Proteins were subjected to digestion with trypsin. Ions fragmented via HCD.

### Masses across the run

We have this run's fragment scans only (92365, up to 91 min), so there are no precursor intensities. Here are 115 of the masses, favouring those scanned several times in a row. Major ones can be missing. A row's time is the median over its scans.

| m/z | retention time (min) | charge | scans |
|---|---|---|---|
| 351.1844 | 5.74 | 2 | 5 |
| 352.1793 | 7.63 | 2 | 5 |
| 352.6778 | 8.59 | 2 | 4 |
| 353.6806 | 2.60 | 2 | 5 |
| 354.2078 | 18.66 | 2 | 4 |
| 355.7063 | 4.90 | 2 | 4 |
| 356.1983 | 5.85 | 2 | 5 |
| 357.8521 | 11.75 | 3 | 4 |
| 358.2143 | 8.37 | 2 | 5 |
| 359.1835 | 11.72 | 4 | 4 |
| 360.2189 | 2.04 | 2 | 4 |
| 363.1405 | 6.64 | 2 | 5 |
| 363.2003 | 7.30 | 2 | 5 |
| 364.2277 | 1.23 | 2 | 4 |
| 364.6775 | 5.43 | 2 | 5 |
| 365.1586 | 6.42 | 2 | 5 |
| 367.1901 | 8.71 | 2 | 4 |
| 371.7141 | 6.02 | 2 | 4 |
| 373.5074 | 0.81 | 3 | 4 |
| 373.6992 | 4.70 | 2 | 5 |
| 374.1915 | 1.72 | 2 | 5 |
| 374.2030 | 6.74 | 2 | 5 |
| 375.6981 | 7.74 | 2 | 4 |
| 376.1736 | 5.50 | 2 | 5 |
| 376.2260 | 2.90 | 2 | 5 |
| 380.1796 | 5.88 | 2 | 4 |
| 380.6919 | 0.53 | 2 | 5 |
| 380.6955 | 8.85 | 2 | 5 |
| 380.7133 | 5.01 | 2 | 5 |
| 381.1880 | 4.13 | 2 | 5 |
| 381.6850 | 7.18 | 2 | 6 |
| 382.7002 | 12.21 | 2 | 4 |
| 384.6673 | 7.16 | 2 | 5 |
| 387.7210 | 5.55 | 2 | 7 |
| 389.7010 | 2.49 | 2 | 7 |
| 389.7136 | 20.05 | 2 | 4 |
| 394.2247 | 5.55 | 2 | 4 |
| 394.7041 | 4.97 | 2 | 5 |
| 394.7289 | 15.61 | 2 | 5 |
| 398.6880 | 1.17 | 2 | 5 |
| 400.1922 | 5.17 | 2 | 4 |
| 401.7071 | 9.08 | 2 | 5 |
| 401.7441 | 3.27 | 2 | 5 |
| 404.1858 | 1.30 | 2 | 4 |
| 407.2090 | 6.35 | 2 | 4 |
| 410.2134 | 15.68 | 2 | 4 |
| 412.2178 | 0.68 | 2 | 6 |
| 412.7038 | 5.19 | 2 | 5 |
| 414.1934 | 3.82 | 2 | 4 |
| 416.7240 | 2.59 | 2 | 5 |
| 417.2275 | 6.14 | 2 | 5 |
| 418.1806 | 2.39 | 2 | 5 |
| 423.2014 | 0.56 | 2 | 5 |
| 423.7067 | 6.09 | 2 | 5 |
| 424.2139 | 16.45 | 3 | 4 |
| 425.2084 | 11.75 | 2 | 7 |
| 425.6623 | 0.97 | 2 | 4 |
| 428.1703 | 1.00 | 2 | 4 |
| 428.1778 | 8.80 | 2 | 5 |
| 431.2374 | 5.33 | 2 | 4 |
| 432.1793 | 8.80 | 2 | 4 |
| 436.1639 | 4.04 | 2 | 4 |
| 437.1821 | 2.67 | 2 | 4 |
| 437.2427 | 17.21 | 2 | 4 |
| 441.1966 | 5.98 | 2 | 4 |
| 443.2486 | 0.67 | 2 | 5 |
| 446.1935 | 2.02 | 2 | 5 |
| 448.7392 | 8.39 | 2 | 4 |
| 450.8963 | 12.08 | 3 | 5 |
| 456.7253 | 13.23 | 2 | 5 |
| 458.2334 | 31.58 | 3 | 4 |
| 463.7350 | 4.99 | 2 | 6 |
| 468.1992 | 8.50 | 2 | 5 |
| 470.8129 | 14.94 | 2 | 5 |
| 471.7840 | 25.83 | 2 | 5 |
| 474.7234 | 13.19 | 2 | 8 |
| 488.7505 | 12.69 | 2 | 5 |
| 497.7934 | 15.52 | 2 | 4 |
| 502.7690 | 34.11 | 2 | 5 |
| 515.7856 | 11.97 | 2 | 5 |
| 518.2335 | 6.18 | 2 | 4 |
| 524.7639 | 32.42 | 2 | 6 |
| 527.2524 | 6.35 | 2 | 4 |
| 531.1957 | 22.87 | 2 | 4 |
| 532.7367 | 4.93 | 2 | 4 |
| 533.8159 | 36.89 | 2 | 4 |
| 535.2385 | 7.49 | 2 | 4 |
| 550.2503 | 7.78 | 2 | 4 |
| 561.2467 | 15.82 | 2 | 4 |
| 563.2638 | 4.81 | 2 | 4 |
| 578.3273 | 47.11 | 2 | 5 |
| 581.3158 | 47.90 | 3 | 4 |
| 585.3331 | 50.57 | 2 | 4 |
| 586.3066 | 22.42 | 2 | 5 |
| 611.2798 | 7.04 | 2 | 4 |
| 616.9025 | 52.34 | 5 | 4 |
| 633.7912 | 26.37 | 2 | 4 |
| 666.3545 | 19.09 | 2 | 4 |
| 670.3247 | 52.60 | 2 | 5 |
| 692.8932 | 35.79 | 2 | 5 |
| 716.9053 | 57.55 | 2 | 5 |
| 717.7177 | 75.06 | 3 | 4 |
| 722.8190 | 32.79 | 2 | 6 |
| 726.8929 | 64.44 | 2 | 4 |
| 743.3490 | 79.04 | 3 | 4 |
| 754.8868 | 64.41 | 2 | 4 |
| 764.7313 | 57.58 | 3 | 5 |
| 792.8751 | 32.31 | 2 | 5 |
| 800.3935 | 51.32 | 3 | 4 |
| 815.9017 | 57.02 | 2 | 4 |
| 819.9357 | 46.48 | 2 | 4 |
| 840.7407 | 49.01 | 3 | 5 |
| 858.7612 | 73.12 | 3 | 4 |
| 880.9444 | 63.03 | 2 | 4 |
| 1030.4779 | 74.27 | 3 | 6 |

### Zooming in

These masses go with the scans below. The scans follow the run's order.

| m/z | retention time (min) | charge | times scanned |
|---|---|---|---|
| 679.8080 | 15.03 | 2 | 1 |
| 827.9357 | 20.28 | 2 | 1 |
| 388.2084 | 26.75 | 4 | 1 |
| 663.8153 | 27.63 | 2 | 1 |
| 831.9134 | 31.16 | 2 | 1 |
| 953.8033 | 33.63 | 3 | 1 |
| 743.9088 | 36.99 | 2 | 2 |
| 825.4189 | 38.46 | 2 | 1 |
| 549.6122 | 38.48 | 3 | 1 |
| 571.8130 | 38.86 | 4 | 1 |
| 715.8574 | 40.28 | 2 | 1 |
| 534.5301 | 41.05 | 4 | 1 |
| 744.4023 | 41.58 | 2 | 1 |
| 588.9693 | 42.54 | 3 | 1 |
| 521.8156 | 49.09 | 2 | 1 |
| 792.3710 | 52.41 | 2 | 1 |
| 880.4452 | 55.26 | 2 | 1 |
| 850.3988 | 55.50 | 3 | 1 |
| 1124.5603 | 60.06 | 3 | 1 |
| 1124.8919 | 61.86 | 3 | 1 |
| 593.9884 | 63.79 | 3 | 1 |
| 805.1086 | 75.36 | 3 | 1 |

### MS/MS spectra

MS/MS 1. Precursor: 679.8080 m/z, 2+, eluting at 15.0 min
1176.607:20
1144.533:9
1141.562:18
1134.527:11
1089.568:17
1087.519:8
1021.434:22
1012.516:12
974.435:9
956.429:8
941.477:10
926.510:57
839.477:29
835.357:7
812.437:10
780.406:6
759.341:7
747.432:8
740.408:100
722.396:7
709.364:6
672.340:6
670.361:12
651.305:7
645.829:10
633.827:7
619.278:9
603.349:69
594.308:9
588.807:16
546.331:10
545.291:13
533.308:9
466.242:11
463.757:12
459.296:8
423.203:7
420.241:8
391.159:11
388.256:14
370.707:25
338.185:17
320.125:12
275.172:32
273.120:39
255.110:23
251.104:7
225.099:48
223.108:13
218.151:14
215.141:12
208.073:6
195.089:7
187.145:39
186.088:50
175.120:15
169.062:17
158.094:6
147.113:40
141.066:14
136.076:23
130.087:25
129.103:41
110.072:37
What each peak is: imm. H at 110.072 | y(1)-NH3 at 158.094 | y(1) at 175.120 | b(2) at 225.099 | b(3) at 338.185 | y(5) at 619.278 | y(7) at 835.357 | b(8) at 956.429 | y(8) at 1021.434 | y(9) at 1134.527
Call: SHIWTDTDNNR, probability 99%
Probably mixed in: TLEAEAAHGTVTR (2+, m/z 678.35): b(2) at 215.141 | y(5) at 533.308 | y(6) at 670.361 | y(8) at 812.437 | y(10) at 1012.516 | y(11) at 1141.562

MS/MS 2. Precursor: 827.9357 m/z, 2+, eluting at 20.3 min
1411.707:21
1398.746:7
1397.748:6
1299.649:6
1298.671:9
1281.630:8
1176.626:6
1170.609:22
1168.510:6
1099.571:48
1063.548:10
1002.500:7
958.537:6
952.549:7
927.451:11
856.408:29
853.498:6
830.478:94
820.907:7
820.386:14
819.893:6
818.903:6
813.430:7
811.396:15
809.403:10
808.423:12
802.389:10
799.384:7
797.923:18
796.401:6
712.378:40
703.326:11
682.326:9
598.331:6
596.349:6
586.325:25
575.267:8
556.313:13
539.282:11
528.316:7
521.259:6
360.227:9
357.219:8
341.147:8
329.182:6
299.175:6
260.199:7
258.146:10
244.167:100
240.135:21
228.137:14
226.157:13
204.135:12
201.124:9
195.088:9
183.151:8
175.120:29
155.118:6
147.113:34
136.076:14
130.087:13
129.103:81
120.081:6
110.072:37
What each peak is: y(1)-H2O at 129.103 | y(1)-NH3 at 130.087 | y(1) at 147.113 | y(2)-H2O at 226.157 | b(2)-H2O at 240.135 | y(2) at 244.167 | b(2) at 258.146 | internal-VQA at 299.175 | internal-VQT at 329.182 | b(3) at 357.219 | a(5) at 528.316 | b(5)-NH3 at 539.282 | b(5) at 556.313 | y(5) at 575.267 | y(6) at 703.326 | y(7) at 802.389 | b(9) at 952.549 | y(9) at 1002.500 | y(10) at 1099.571 | y(11) at 1170.609 | y(12)-NH3 at 1281.630 | y(12) at 1298.671 | y(13) at 1397.748 | y(13) M+1 at 1398.746 | b(13) at 1411.707
Call: KEVQAPTVVQTDDPK, probability 99%

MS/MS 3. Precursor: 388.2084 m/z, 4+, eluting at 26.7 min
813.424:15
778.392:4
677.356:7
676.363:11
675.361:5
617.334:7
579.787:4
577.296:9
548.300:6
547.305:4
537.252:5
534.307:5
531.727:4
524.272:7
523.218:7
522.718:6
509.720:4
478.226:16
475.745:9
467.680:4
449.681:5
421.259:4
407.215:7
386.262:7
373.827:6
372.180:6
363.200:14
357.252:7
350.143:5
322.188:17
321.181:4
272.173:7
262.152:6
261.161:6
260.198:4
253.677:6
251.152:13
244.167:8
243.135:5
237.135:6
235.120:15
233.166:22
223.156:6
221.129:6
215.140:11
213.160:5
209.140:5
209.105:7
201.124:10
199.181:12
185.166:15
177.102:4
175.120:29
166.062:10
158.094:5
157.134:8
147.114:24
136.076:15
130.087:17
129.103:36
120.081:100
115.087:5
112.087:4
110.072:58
What each peak is: imm. H at 110.072 | imm. R-NH3 at 112.087 | imm. F at 120.081 | y(1)-NH3 at 158.094 | y(1) at 175.120 | internal-HV-CO at 209.140 | internal-IE-CO at 215.140 | a(2) at 233.166 | internal-PH at 235.120 | internal-HV at 237.135 | internal-IE at 243.135 | b(2) at 261.161 | y(2) at 262.152 | y(3) at 363.200 | internal-PHH at 372.180 | y(7)++ at 407.215 | y(8)++ at 475.745 | y(4) at 478.226 | y(9)++ at 524.272 | y(5) at 577.296 | y(10)-H2O++ at 579.787 | y(6) at 676.363 | y(7) at 813.424
Call: FIIEPHHVVDTSR, probability 99%

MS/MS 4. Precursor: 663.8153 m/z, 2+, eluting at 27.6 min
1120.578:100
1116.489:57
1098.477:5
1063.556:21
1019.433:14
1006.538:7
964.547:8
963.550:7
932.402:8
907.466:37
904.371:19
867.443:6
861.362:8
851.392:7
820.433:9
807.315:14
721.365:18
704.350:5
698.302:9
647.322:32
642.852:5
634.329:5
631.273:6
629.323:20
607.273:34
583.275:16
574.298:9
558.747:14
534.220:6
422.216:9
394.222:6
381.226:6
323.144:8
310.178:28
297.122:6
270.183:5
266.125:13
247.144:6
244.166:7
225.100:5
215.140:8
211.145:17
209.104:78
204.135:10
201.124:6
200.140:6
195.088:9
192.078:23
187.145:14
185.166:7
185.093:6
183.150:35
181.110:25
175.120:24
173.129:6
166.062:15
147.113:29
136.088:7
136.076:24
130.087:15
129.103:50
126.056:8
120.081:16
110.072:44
What each peak is: y(1)-H2O at 129.103 | y(1)-NH3 at 130.087 | imm. Y at 136.076 | y(1) at 147.113 | a(2) at 183.150 | b(2) at 211.145 | y(2) at 310.178 | internal-PSAYD at 534.220 | y(10)++ at 558.747 | y(5) at 583.275 | y(11)++ at 607.273 | internal-PPSAYD at 631.273 | y(6) at 698.302 | y(7) at 861.362 | y(8) at 932.402 | y(9) at 1019.433 | y(10)-H2O at 1098.477 | y(10) at 1116.489
Call: LPPSAYDTGDYK, probability 99%

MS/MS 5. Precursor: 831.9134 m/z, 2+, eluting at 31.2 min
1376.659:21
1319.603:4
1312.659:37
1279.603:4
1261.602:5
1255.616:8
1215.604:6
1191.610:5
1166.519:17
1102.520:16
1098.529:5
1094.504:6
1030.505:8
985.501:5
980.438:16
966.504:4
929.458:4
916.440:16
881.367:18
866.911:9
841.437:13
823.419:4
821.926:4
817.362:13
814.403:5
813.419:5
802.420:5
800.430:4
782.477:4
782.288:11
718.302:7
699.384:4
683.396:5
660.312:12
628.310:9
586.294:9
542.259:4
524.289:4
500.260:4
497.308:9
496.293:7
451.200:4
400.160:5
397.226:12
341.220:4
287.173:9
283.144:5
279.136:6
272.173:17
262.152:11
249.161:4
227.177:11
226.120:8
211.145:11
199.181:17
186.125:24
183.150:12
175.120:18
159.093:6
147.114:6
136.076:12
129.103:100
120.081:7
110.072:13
What each peak is: imm. W at 159.093 | y(1) at 175.120 | b(3) at 287.173 | internal-PLW at 397.226 | y(3) at 451.200 | internal-PLWV at 496.293 | b(5) at 497.308 | b(6) at 683.396 | y(6)-CH4SO at 718.302 | y(7) at 881.367 | y(8)-CH4SO at 916.440 | y(8) at 980.438 | y(9)-CH4SO at 1102.520 | y(9) at 1166.519 | y(10)-CH4SO at 1215.604 | y(10)-H2O at 1261.602 | y(10) at 1279.603 | y(11)-CH4SO at 1312.659 | y(11) at 1376.659
Call: TGKPLWVVSEDM(+15.99)ER, probability 99%
Probably mixed in: LINPQTM(+15.99)M(+15.99)LGQEPR (2+, m/z 830.41): b(2) at 227.177 | y(2) at 272.173 | b(3) at 341.220 | y(5) at 586.294 | y(6) at 699.384 | y(9) at 1094.504

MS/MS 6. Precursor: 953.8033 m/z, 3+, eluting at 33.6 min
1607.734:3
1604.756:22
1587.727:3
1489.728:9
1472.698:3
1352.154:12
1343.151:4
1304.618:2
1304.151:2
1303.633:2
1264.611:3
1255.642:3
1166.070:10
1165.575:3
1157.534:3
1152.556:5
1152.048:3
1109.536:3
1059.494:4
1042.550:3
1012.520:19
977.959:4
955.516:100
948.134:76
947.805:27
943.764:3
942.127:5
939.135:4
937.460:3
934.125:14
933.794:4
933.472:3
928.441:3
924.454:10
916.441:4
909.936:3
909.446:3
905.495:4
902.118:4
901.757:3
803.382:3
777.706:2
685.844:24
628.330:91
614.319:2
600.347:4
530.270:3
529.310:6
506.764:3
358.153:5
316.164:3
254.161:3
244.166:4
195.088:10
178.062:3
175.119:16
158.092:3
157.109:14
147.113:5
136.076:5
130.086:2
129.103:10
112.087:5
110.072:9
What each peak is: imm. H at 110.072 | imm. R-NH3 at 112.087 | imm. Y at 136.076 | y(1)-H2O at 157.109 | y(1)-NH3 at 158.092 | y(1) at 175.119 | internal-HG at 195.088 | b(2) at 254.161 | y(3)-NH3 at 316.164 | internal-YHG at 358.153 | y(10)++ at 506.764 | y(5) at 529.310 | b(4) at 530.270 | y(6) at 600.347 | b(10)++ at 614.319 | y(12)++ at 628.330 | y(13)++ at 685.844 | b(7) at 905.495 | b(15)++ at 924.454 | precursor-H2O+++ at 947.805 | precursor-NH3+++ at 948.134 | y(18)++ at 977.959 | y(10) at 1012.520 | b(8) at 1042.550 | y(19)++ at 1059.494 | b(20)-NH3++ at 1157.534 | y(21)++ at 1165.575 | y(12) at 1255.642 | y(23)++ at 1303.633 | b(24)++ at 1343.151 | y(24)++ at 1352.154 | b(12)-NH3 at 1472.698 | b(12) at 1489.728 | b(13)-NH3 at 1587.727 | b(13) at 1604.756
Call: RPFELVYHGQFDDSRPSNNAPVTGR, probability 99%

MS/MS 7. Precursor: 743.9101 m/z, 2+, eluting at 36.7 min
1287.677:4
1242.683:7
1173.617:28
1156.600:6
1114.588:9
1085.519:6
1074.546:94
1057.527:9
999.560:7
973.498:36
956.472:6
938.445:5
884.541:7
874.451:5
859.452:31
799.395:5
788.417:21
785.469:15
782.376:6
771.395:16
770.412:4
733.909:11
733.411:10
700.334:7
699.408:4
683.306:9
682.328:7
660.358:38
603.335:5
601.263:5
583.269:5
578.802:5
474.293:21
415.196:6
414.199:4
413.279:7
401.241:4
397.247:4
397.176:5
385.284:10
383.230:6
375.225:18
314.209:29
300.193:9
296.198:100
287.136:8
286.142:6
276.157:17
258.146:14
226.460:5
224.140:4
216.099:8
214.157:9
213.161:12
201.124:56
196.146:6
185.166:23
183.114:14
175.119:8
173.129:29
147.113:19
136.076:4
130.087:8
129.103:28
What each peak is: y(1)-H2O at 129.103 | y(1)-NH3 at 130.087 | y(1) at 147.113 | a(2) at 173.129 | b(2)-H2O at 183.114 | internal-LV-CO at 185.166 | b(2) at 201.124 | internal-LV at 213.161 | internal-TN at 216.099 | y(2)-H2O at 258.146 | y(2) at 276.157 | internal-GEV at 286.142 | internal-TNA at 287.136 | b(3)-H2O at 296.198 | internal-SLV at 300.193 | b(3) at 314.209 | y(3) at 375.225 | a(4) at 385.284 | internal-SLVT at 401.241 | b(4) at 413.279 | internal-QGEV at 414.199 | internal-TNAQ at 415.196 | y(4) at 474.293 | y(11)-NH3++ at 578.802 | y(5) at 603.335 | y(6) at 660.358 | b(7) at 699.408 | y(7)-H2O at 770.412 | y(7)-NH3 at 771.395 | y(7) at 788.417 | y(8) at 859.452 | y(9)-NH3 at 956.472 | y(9) at 973.498 | y(10)-NH3 at 1057.527 | y(10) at 1074.546 | y(11) at 1173.617
Call: LSLVTNAQGEVVEK, probability 99%

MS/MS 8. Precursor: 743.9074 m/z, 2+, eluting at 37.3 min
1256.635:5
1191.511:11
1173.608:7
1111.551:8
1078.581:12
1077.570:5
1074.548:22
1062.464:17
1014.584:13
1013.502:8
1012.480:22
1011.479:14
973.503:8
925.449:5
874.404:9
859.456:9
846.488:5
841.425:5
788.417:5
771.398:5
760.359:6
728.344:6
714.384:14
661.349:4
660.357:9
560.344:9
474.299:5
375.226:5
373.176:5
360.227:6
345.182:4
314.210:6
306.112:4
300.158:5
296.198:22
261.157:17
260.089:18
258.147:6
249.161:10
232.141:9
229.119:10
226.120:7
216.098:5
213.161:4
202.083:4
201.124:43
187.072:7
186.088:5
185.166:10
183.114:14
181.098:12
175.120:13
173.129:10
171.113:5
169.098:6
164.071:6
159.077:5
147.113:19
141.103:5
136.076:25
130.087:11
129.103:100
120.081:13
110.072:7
The same precursor as scan 7. Shared peaks include that scan's y(3), y(4), y(6), y(7), y(8), y(9), y(10) and y(11).
What each peak is: y(1)-H2O at 129.103 | y(1)-NH3 at 130.087 | y(1) at 147.113 | a(2) at 173.129 | b(2)-H2O at 183.114 | b(2) at 201.124 | y(2)-H2O at 258.147 | b(3)-H2O at 296.198 | b(3) at 314.210 | y(3) at 375.226 | y(4) at 474.299 | y(6) at 660.357 | y(7)-NH3 at 771.398 | y(7) at 788.417 | y(8) at 859.456 | y(9) at 973.503 | y(10) at 1074.548 | y(11) at 1173.608
Call: LSLVTNAQGEVVEK, probability 99%

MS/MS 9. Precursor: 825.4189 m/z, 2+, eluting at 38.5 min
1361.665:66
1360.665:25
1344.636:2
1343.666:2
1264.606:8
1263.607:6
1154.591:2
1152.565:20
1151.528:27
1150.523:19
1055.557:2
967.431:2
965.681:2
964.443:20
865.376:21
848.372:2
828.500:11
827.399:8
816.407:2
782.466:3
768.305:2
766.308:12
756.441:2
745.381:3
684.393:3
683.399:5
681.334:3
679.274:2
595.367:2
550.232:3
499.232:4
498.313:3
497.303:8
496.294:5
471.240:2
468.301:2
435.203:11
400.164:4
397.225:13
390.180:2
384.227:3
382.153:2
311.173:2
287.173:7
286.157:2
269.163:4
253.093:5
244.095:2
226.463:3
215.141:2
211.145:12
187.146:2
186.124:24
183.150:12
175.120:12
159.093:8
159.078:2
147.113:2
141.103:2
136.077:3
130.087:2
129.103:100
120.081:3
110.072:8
What each peak is: b(2) at 159.078 | imm. W at 159.093 | y(1) at 175.120 | b(3)-H2O at 269.163 | b(3) at 287.173 | b(4) at 384.227 | internal-PLW at 397.225 | y(3) at 435.203 | internal-PLWV at 496.294 | b(5) at 497.303 | internal-LWVV at 498.313 | y(4) at 550.232 | internal-PLWVV at 595.367 | y(5) at 679.274 | b(6) at 683.399 | y(6) at 766.308 | b(7) at 782.466 | y(7) at 865.376 | y(8) at 964.443 | y(9) at 1150.523 | y(9) M+1 at 1151.528 | y(10) at 1263.607 | y(10) M+1 at 1264.606 | b(12) at 1343.666 | y(11) at 1360.665 | y(11) M+1 at 1361.665
Call: TGKPLWVVSEDMER as its M+3 isotope, probability 99%

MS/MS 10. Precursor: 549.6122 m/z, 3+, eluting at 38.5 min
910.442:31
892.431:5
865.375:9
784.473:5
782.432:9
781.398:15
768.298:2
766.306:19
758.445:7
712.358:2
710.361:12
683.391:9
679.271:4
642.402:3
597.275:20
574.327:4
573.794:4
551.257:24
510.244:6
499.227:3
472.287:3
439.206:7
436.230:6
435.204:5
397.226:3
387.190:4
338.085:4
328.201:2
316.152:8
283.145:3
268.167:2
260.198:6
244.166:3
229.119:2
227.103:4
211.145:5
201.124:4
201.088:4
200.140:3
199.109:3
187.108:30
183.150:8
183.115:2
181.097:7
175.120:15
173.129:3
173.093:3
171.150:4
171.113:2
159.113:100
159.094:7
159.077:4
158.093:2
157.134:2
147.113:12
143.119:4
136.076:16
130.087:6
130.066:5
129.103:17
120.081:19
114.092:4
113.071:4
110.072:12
Compared with scan 5, the neutral mass is about 16.00 Da lighter. The peaks in common include scan 5's b(6) and y(1). Moved by the same mass: scan 5's y(3) to 435.204, y(7) to 865.375.
What each peak is: y(1)-NH3 at 158.093 | b(2) at 159.077 | imm. W at 159.094 | y(1) at 175.120 | y(3) at 435.204 | y(5) at 679.271 | b(6) at 683.391 | y(6) at 766.306 | y(7) at 865.375
Call: TGKPLWVVSEDMER, probability 90%

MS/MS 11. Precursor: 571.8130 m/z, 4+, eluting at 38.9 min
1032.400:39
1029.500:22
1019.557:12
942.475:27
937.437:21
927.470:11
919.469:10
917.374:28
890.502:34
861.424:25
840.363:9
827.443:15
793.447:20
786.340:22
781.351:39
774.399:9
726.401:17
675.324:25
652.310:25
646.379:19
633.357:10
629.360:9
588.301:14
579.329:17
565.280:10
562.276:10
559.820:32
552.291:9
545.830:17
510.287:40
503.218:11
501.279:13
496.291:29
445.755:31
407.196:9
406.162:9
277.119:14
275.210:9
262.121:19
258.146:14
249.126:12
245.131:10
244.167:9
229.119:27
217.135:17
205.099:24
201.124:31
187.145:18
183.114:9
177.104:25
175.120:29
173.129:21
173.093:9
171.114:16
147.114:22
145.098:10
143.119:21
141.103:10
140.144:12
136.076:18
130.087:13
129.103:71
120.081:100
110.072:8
What each peak is: imm. H at 110.072 | imm. F at 120.081 | y(1)-H2O at 129.103 | y(1)-NH3 at 130.087 | a(2) at 145.098 | y(1) at 147.114 | b(2) at 173.093 | internal-TGV at 258.146 | y(2) at 275.210 | internal-FEE at 406.162 | y(7)++ at 445.755 | b(10)-H2O++ at 501.279 | internal-EPFE at 503.218 | b(10)++ at 510.287 | b(5) at 552.291 | b(11)++ at 559.820 | y(5)-NH3 at 629.360 | b(12)++ at 633.357 | y(5) at 646.379 | y(6) at 793.447 | y(7) at 890.502 | b(10) at 1019.557
Call: ATNHKPLTGVVFEPFEELKK, probability 99%

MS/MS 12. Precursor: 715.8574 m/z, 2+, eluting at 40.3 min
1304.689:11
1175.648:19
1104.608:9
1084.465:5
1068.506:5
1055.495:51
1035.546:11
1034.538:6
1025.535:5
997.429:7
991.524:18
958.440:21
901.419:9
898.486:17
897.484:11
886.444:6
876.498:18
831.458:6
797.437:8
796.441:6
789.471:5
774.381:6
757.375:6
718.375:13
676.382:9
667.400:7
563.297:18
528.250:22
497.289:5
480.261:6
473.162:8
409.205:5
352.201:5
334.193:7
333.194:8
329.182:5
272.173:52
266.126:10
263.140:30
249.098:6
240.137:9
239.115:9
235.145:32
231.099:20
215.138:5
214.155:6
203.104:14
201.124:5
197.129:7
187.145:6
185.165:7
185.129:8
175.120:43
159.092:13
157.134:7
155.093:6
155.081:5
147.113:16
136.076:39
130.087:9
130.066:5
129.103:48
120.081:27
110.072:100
What each peak is: imm. F at 120.081 | imm. Y at 136.076 | y(1) at 175.120 | a(2) at 235.145 | b(2) at 263.140 | y(10)++ at 528.250 | y(8) at 901.419 | y(9) at 958.440 | y(10) at 1055.495
Call: YVIPGGSSGFYQR, probability 99%

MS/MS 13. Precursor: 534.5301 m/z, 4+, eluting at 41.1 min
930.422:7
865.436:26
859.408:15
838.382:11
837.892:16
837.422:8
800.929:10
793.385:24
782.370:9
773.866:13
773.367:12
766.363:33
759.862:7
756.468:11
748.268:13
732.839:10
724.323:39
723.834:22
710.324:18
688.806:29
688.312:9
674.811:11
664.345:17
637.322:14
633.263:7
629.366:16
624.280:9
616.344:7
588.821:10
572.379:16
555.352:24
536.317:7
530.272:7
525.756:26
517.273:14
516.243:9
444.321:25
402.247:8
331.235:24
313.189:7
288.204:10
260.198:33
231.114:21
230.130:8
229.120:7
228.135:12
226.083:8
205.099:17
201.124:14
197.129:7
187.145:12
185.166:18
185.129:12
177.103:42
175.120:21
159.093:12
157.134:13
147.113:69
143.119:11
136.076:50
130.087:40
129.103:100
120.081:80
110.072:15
What each peak is: y(1)-H2O at 129.103 | y(1)-NH3 at 130.087 | imm. Y at 136.076 | y(1) at 147.113 | internal-LA-CO at 157.134 | internal-LA at 185.129 | internal-DI-CO at 201.124 | b(2)-H2O at 226.083 | internal-VQ at 228.135 | internal-DI at 229.120 | y(2) at 260.198 | internal-QLA at 313.189 | y(3) at 331.235 | y(4) at 444.321 | internal-TREE at 516.243 | precursor-NH3++++ at 530.272 | y(5)-NH3 at 555.352 | y(5) at 572.379 | b(10)-NH3++ at 624.280 | y(11)++ at 629.366 | b(11)-H2O++ at 688.312 | b(11)-NH3++ at 688.806 | b(12)-H2O++ at 723.834 | b(12)-NH3++ at 724.323 | b(12)++ at 732.839 | b(13)-H2O++ at 773.367 | b(13)-H2O++ M+1 at 773.866 | b(13)++ at 782.370 | y(14)++ at 800.929 | b(14)-NH3++ at 837.892
Call: QDYKDDITREEAVQLALK, probability 90%

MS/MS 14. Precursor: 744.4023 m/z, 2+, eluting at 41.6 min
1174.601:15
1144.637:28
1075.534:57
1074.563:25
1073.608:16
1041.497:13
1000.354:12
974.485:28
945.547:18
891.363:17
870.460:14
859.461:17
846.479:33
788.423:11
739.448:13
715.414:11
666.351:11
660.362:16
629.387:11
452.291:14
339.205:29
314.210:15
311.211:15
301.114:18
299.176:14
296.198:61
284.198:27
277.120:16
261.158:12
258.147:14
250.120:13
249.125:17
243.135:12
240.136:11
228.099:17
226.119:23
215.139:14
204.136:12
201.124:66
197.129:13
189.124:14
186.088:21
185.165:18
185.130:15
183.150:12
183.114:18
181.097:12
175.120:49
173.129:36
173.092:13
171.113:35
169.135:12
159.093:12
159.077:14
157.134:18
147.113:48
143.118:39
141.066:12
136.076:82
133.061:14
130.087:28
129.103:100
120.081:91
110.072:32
Compared with scan 7, the neutral mass is about 0.98 Da heavier. The peaks in common include scan 7's b(2), b(3), y(1), y(6), y(7) and y(8). Moved by the same mass: scan 7's y(9) to 974.485, y(10) to 1075.534, y(11) to 1174.601.
What each peak is: y(1)-H2O at 129.103 | y(1)-NH3 at 130.087 | y(1) at 147.113 | a(2) at 173.129 | b(2)-H2O at 183.114 | b(2) at 201.124 | y(2)-H2O at 258.147 | b(3)-H2O at 296.198 | b(3) at 314.210 | y(6) at 660.362 | y(7) at 788.423 | y(8) at 859.461 | y(9) at 974.485 | y(10) at 1075.534 | y(11) at 1174.601
Call: LSLVTN(+0.98)AQGEVVEK, probability 99%

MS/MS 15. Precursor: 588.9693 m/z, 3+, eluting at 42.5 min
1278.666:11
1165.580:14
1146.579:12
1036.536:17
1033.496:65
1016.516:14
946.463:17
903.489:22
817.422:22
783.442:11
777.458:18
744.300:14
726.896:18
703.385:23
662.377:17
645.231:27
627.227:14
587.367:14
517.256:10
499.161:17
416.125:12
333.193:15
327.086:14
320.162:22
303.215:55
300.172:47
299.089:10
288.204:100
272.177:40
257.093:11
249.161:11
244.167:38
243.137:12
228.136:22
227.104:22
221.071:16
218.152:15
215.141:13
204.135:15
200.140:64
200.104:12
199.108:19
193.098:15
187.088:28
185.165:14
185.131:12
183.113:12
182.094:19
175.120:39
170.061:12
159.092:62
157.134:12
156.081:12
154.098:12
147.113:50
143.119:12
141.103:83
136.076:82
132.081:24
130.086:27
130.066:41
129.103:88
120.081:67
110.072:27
What each peak is: imm. Y at 136.076 | imm. W at 159.092 | y(1) at 175.120 | a(2) at 272.177 | b(2) at 300.172 | y(2) at 303.215 | internal-VGY at 320.162 | y(9)++ at 517.256 | y(7) at 817.422 | y(8) at 946.463 | y(9) at 1033.496 | y(10) at 1146.579
Call: LWVGYISENGDIDKR, probability 98%

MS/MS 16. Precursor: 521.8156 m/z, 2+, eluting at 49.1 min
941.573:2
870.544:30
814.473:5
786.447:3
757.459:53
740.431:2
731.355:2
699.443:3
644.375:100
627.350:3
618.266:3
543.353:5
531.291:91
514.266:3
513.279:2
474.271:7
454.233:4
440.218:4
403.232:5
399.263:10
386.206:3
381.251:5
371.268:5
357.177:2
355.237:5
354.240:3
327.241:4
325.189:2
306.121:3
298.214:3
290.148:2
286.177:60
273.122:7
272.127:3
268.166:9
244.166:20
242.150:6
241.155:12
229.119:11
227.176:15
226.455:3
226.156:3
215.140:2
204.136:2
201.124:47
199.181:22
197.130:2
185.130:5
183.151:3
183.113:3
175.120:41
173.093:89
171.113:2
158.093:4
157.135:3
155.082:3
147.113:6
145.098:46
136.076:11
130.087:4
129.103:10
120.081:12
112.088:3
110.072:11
What each peak is: imm. R-NH3 at 112.088 | a(2) at 145.098 | b(2)-H2O at 155.082 | internal-AL-CO at 157.135 | y(1)-NH3 at 158.093 | internal-LG at 171.113 | b(2) at 173.093 | y(1) at 175.120 | internal-AL at 185.130 | internal-LL-CO at 199.181 | internal-ID-CO at 201.124 | internal-LL at 227.176 | internal-ID at 229.119 | internal-LGA at 242.150 | b(3)-H2O at 268.166 | y(2)-NH3 at 273.122 | b(3) at 286.177 | y(2) at 290.148 | internal-ALL at 298.214 | internal-LLGA at 355.237 | internal-GAID at 357.177 | a(4) at 371.268 | b(4)-H2O at 381.251 | y(3)-NH3 at 386.206 | b(4) at 399.263 | y(3) at 403.232 | y(4) at 474.271 | y(5)-H2O at 513.279 | y(5)-NH3 at 514.266 | y(5) at 531.291 | y(6)-NH3 at 627.350 | y(6) at 644.375 | y(7)-NH3 at 740.431 | y(7) at 757.459 | y(8) at 870.544 | y(9) at 941.573
Call: TALLLGAIDR, probability 99%

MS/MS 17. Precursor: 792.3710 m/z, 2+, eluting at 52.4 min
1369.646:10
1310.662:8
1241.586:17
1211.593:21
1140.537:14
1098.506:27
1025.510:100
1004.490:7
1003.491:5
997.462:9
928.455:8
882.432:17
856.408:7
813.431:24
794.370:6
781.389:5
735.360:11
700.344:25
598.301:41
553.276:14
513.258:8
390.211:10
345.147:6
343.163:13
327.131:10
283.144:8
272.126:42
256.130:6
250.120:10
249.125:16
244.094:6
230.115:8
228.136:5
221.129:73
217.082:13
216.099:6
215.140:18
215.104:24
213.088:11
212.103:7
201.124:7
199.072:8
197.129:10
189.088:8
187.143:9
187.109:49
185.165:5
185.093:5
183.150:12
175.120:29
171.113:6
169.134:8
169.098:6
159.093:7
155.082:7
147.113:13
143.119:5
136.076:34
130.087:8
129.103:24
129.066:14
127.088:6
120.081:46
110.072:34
What each peak is: imm. F at 120.081 | internal-GA at 129.066 | imm. Y at 136.076 | y(1) at 175.120 | internal-DP-CO at 185.093 | a(2) at 187.109 | internal-TD-CO at 189.088 | internal-TD-H2O at 199.072 | internal-GAT-H2O at 212.103 | internal-DP at 213.088 | b(2) at 215.104 | internal-TN at 216.099 | internal-TD at 217.082 | internal-VGA at 228.136 | internal-GAT at 230.115 | b(3) at 272.126 | b(4) at 343.163 | y(3) at 390.211 | y(8)++ at 513.258 | y(4) at 553.276 | y(5) at 700.344 | y(6) at 813.431 | y(7) at 928.455 | y(8) at 1025.510 | y(9) at 1140.537 | y(10) at 1241.586 | y(12) at 1369.646
Call: DVGATDPDIFYTNR, probability 99%
Probably mixed in: TFSENDDEEVITDFHPYYR (3+, m/z 793.01): b(2) at 249.125 | y(4) at 598.301 | y(5) at 735.360 | y(6) at 882.432 | y(7) at 997.462 | y(8) at 1098.506 | y(9) at 1211.593 | y(10) at 1310.662

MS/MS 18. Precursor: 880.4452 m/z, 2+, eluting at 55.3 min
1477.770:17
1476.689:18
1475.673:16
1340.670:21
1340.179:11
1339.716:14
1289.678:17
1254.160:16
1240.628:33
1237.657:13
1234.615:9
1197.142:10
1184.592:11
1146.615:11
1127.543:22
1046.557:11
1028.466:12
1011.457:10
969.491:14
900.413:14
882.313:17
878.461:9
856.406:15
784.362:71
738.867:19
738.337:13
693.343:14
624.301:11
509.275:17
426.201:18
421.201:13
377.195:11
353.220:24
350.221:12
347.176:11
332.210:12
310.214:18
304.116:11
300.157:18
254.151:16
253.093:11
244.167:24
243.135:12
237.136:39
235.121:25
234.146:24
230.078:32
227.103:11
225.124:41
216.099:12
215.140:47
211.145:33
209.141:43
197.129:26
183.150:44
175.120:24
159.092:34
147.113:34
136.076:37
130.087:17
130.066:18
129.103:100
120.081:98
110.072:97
What each peak is: imm. H at 110.072 | imm. F at 120.081 | y(1)-H2O at 129.103 | y(1)-NH3 at 130.087 | y(1) at 147.113 | imm. W at 159.092 | y(2) at 234.146 | internal-HVI at 350.221 | b(3) at 421.201 | y(4) at 509.275 | y(5) at 624.301 | y(7) at 900.413 | y(8) at 1028.466 | y(9) at 1127.543 | y(10) at 1240.628
Call: WPHVIVQFEDFQSK, probability 99%

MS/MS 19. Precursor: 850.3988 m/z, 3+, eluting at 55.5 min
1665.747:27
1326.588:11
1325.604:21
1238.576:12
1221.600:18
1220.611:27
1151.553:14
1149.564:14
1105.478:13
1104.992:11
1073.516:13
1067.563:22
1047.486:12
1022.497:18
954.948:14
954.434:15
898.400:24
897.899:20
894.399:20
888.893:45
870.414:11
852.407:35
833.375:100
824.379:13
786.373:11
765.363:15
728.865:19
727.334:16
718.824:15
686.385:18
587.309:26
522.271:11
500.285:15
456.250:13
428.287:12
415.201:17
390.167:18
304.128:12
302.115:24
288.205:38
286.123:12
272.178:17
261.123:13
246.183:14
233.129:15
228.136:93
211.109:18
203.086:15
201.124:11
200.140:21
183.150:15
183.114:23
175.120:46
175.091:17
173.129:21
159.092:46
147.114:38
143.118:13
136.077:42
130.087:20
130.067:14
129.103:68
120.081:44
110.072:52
What each peak is: imm. F at 120.081 | imm. W at 159.092 | y(1) at 175.120 | a(2) at 200.140 | b(2)-NH3 at 211.109 | b(2) at 228.136 | internal-DW at 302.115 | internal-LDW at 415.201 | b(4) at 456.250 | y(4) at 522.271 | y(12)-NH3++ at 718.824 | y(12)++ at 727.334 | y(6) at 765.363 | y(14)-H2O++ at 824.379 | y(14)++ at 833.375 | y(15)-H2O++ at 888.893 | y(7) at 894.399 | y(15)++ at 897.899 | y(15)++ M+1 at 898.400 | y(16)++ at 954.434 | y(8) at 1022.497 | y(17)++ at 1047.486 | y(18)++ at 1104.992 | y(9) at 1151.553 | y(10) at 1238.576 | y(11) at 1325.604 | y(14) at 1665.747
Call: LNLDWIEPDQSSEKENEAFER, probability 99%

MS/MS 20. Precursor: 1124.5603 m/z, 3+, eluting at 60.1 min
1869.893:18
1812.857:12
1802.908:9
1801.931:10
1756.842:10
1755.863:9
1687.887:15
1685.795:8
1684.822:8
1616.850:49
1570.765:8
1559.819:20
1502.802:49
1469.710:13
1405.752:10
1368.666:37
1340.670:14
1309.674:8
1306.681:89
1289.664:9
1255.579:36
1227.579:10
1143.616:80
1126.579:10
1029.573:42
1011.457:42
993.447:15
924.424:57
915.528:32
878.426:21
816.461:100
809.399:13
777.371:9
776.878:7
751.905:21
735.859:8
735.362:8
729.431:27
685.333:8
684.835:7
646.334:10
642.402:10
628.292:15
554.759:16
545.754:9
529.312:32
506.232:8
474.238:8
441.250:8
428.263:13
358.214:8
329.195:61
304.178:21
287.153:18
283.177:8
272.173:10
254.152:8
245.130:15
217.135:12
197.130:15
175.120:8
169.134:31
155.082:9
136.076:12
What each peak is: imm. Y at 136.076 | internal-GP at 155.082 | internal-PV-CO at 169.134 | y(1) at 175.120 | internal-PV at 197.130 | internal-PF-CO at 217.135 | internal-PF at 245.130 | internal-GPV at 254.152 | y(2) at 272.173 | b(2)-NH3 at 287.153 | b(2) at 304.178 | y(3) at 329.195 | internal-PFL at 358.214 | y(4) at 428.263 | internal-PVYN at 474.238 | b(9)++ at 506.232 | y(5) at 529.312 | b(10)-H2O++ at 545.754 | b(10)++ at 554.759 | b(11)++ at 628.292 | y(6) at 642.402 | b(6) at 646.334 | b(12)++ at 684.835 | b(12)++ M+1 at 685.333 | y(7) at 729.431 | b(13)++ at 735.362 | b(13)++ M+1 at 735.859 | y(14)++ at 751.905 | b(14)-H2O++ at 776.878 | b(14)-NH3++ at 777.371 | b(7) at 809.399 | y(8) at 816.461 | b(16)++ at 878.426 | y(9) at 915.528 | b(8) at 924.424 | b(9)-H2O at 993.447 | b(9) at 1011.457 | y(10) at 1029.573 | y(11) at 1143.616 | a(11) at 1227.579 | b(11) at 1255.579 | y(12)-NH3 at 1289.664 | y(12) at 1306.681 | a(12) at 1340.670 | b(12) at 1368.666 | y(13) at 1405.752 | b(13) at 1469.710 | y(14) at 1502.802 | y(15) at 1559.819 | b(14) at 1570.765 | y(16) at 1616.850 | y(17) at 1687.887 | y(18) at 1801.931 | b(17) at 1812.857 | b(18) at 1869.893
Call: FRPSSAYDSPFLTTNAGGPVYNNVSSLTVGPR, probability 99%

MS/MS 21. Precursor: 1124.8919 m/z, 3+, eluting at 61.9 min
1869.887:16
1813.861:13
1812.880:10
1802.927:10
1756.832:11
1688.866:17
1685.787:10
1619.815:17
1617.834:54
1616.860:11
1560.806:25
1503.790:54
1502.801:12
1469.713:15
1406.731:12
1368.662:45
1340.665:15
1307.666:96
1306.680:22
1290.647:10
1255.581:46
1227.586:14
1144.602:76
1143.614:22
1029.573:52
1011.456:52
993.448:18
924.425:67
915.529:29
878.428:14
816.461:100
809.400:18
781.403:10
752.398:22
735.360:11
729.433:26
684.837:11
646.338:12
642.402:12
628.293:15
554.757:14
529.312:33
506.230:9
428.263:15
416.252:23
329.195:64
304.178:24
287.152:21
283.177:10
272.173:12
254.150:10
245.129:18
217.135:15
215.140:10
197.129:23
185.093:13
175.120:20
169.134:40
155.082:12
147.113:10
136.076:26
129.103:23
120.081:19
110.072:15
Relative to scan 20, this peptide measures about 0.99 Da heavier. The peaks in common include that scan's y(3), y(4), y(5), y(6), y(7), y(8), y(9) and y(10). Moved by the same mass, divided by the ion's charge: scan 20's y(11) to 1144.602, y(12) to 1307.666, y(13) to 1406.731, y(14) to 1503.790, y(14)++ to 752.398.
What each peak is: imm. F at 120.081 | imm. Y at 136.076 | internal-GP at 155.082 | internal-PV-CO at 169.134 | y(1) at 175.120 | internal-PS at 185.093 | internal-PV at 197.129 | internal-LT at 215.140 | internal-PF-CO at 217.135 | internal-PF at 245.129 | internal-GPV at 254.150 | y(2) at 272.173 | b(2)-NH3 at 287.152 | b(2) at 304.178 | y(3) at 329.195 | y(4) at 428.263 | b(9)++ at 506.230 | y(5) at 529.312 | b(10)++ at 554.757 | b(11)++ at 628.293 | y(6) at 642.402 | b(6) at 646.338 | b(12)++ at 684.837 | y(7) at 729.433 | b(13)++ at 735.360 | y(14)++ at 752.398 | a(7) at 781.403 | b(7) at 809.400 | y(8) at 816.461 | b(16)++ at 878.428 | y(9) at 915.529 | b(8) at 924.425 | b(9)-H2O at 993.448 | b(9) at 1011.456 | y(10) at 1029.573 | y(11) at 1144.602 | a(11) at 1227.586 | b(11) at 1255.581 | y(12)-NH3 at 1290.647 | y(12) at 1307.666 | a(12) at 1340.665 | b(12) at 1368.662 | y(13) at 1406.731 | b(13) at 1469.713 | y(14) at 1503.790 | y(15) at 1560.806 | y(16) at 1617.834 | y(17) at 1688.866 | y(18) at 1802.927 | b(17) at 1812.880 | b(18) at 1869.887
Call: FRPSSAYDSPFLTTNAGGPVYN(+0.98)NVSSLTVGPR, probability 95%

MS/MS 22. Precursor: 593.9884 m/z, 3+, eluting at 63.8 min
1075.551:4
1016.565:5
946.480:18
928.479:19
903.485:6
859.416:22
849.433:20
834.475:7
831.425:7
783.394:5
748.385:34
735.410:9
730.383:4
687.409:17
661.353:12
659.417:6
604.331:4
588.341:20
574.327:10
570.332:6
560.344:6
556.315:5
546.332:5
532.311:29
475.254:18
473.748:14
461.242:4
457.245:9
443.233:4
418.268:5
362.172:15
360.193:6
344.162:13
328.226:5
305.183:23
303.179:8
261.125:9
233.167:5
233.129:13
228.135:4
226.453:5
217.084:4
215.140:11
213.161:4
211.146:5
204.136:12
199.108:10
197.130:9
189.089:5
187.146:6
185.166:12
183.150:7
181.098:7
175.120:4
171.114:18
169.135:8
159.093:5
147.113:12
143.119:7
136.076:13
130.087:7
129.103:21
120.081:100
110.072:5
What each peak is: imm. F at 120.081 | y(1)-H2O at 129.103 | y(1)-NH3 at 130.087 | imm. Y at 136.076 | internal-GL-CO at 143.119 | y(1) at 147.113 | a(2) at 169.135 | internal-GL at 171.114 | internal-PT-H2O at 181.098 | internal-TL-CO at 187.146 | internal-TS at 189.089 | b(2) at 197.130 | internal-PT at 199.108 | y(2) at 204.136 | internal-TL at 215.140 | internal-SE at 217.084 | internal-GGL at 228.135 | internal-PY-CO at 233.129 | internal-PY at 261.125 | y(3) at 305.183 | internal-TLL at 328.226 | internal-PYT-H2O at 344.162 | b(3) at 360.193 | internal-PYT at 362.172 | y(4) at 418.268 | b(4)-H2O at 443.233 | b(4) at 461.242 | y(10)++ at 473.748 | internal-PYTL at 475.254 | y(6) at 532.311 | a(5) at 546.332 | b(5)-H2O at 556.315 | b(5) at 574.327 | internal-PYTLL at 588.341 | a(6) at 659.417 | y(7) at 661.353 | b(6) at 687.409 | y(8)-H2O at 730.383 | internal-PYTLLF at 735.410 | y(8) at 748.385 | y(9)-H2O at 831.425 | b(7) at 834.475 | y(9) at 849.433 | y(10)-H2O at 928.479 | y(10) at 946.480 | y(11)-H2O at 1075.551
Call: VPYTLLFPTSEGGLTGK, probability 99%

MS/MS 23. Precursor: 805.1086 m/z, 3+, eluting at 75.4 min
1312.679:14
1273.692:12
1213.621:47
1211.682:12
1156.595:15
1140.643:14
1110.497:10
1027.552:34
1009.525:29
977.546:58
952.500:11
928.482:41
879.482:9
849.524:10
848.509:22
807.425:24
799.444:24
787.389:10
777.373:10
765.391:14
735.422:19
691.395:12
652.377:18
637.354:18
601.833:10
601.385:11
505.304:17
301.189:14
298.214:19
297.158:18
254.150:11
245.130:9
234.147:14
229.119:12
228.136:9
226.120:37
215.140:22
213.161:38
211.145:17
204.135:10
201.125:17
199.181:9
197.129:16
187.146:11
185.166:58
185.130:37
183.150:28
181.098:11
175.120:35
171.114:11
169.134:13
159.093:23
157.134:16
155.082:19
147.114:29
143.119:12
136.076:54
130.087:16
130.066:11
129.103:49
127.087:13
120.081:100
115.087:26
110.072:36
What each peak is: imm. H at 110.072 | imm. F at 120.081 | y(1)-H2O at 129.103 | y(1)-NH3 at 130.087 | y(1) at 147.114 | internal-AI-CO at 157.134 | internal-AI at 185.130 | a(2) at 185.166 | internal-TL-CO at 187.146 | internal-TL-H2O at 197.129 | internal-LS at 201.125 | b(2) at 213.161 | internal-TL at 215.140 | internal-PQ at 226.120 | internal-VE at 229.119 | y(2) at 234.147 | internal-PQA at 297.158 | y(5) at 505.304 | b(11)++ at 601.833 | b(12)++ at 637.354 | y(6) at 652.377 | b(7) at 735.422 | y(7) at 799.444 | b(8) at 848.509 | y(8) at 928.482 | b(9) at 977.546 | y(9)-H2O at 1009.525 | y(9) at 1027.552 | y(10) at 1140.643 | y(11) at 1211.682 | b(12) at 1273.692
Call: VIVNTHAIEPQALVEFFGTLSK, probability 99%

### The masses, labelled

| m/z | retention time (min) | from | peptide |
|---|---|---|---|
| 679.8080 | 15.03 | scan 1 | SHIWTDTDNNR |
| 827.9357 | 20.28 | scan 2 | KEVQAPTVVQTDDPK |
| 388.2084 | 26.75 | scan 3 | FIIEPHHVVDTSR |
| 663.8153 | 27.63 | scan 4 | LPPSAYDTGDYK |
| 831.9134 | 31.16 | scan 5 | TGKPLWVVSEDM(+15.99)ER |
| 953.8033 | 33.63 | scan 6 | RPFELVYHGQFDDSRPSNNAPVTGR |
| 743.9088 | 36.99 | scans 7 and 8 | LSLVTNAQGEVVEK |
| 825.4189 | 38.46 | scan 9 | TGKPLWVVSEDMER as its M+3 isotope |
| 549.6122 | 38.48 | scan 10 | TGKPLWVVSEDMER |
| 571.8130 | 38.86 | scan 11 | ATNHKPLTGVVFEPFEELKK |
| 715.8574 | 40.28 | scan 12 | YVIPGGSSGFYQR |
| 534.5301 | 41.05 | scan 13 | QDYKDDITREEAVQLALK |
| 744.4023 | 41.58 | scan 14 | LSLVTN(+0.98)AQGEVVEK |
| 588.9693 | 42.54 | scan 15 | LWVGYISENGDIDKR |
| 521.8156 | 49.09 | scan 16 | TALLLGAIDR |
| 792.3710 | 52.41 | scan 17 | DVGATDPDIFYTNR |
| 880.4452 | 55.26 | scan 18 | WPHVIVQFEDFQSK |
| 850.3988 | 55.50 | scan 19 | LNLDWIEPDQSSEKENEAFER |
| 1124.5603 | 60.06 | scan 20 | FRPSSAYDSPFLTTNAGGPVYNNVSSLTVGPR |
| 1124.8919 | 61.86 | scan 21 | FRPSSAYDSPFLTTNAGGPVYN(+0.98)NVSSLTVGPR |
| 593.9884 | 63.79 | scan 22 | VPYTLLFPTSEGGLTGK |
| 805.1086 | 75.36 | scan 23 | VIVNTHAIEPQALVEFFGTLSK |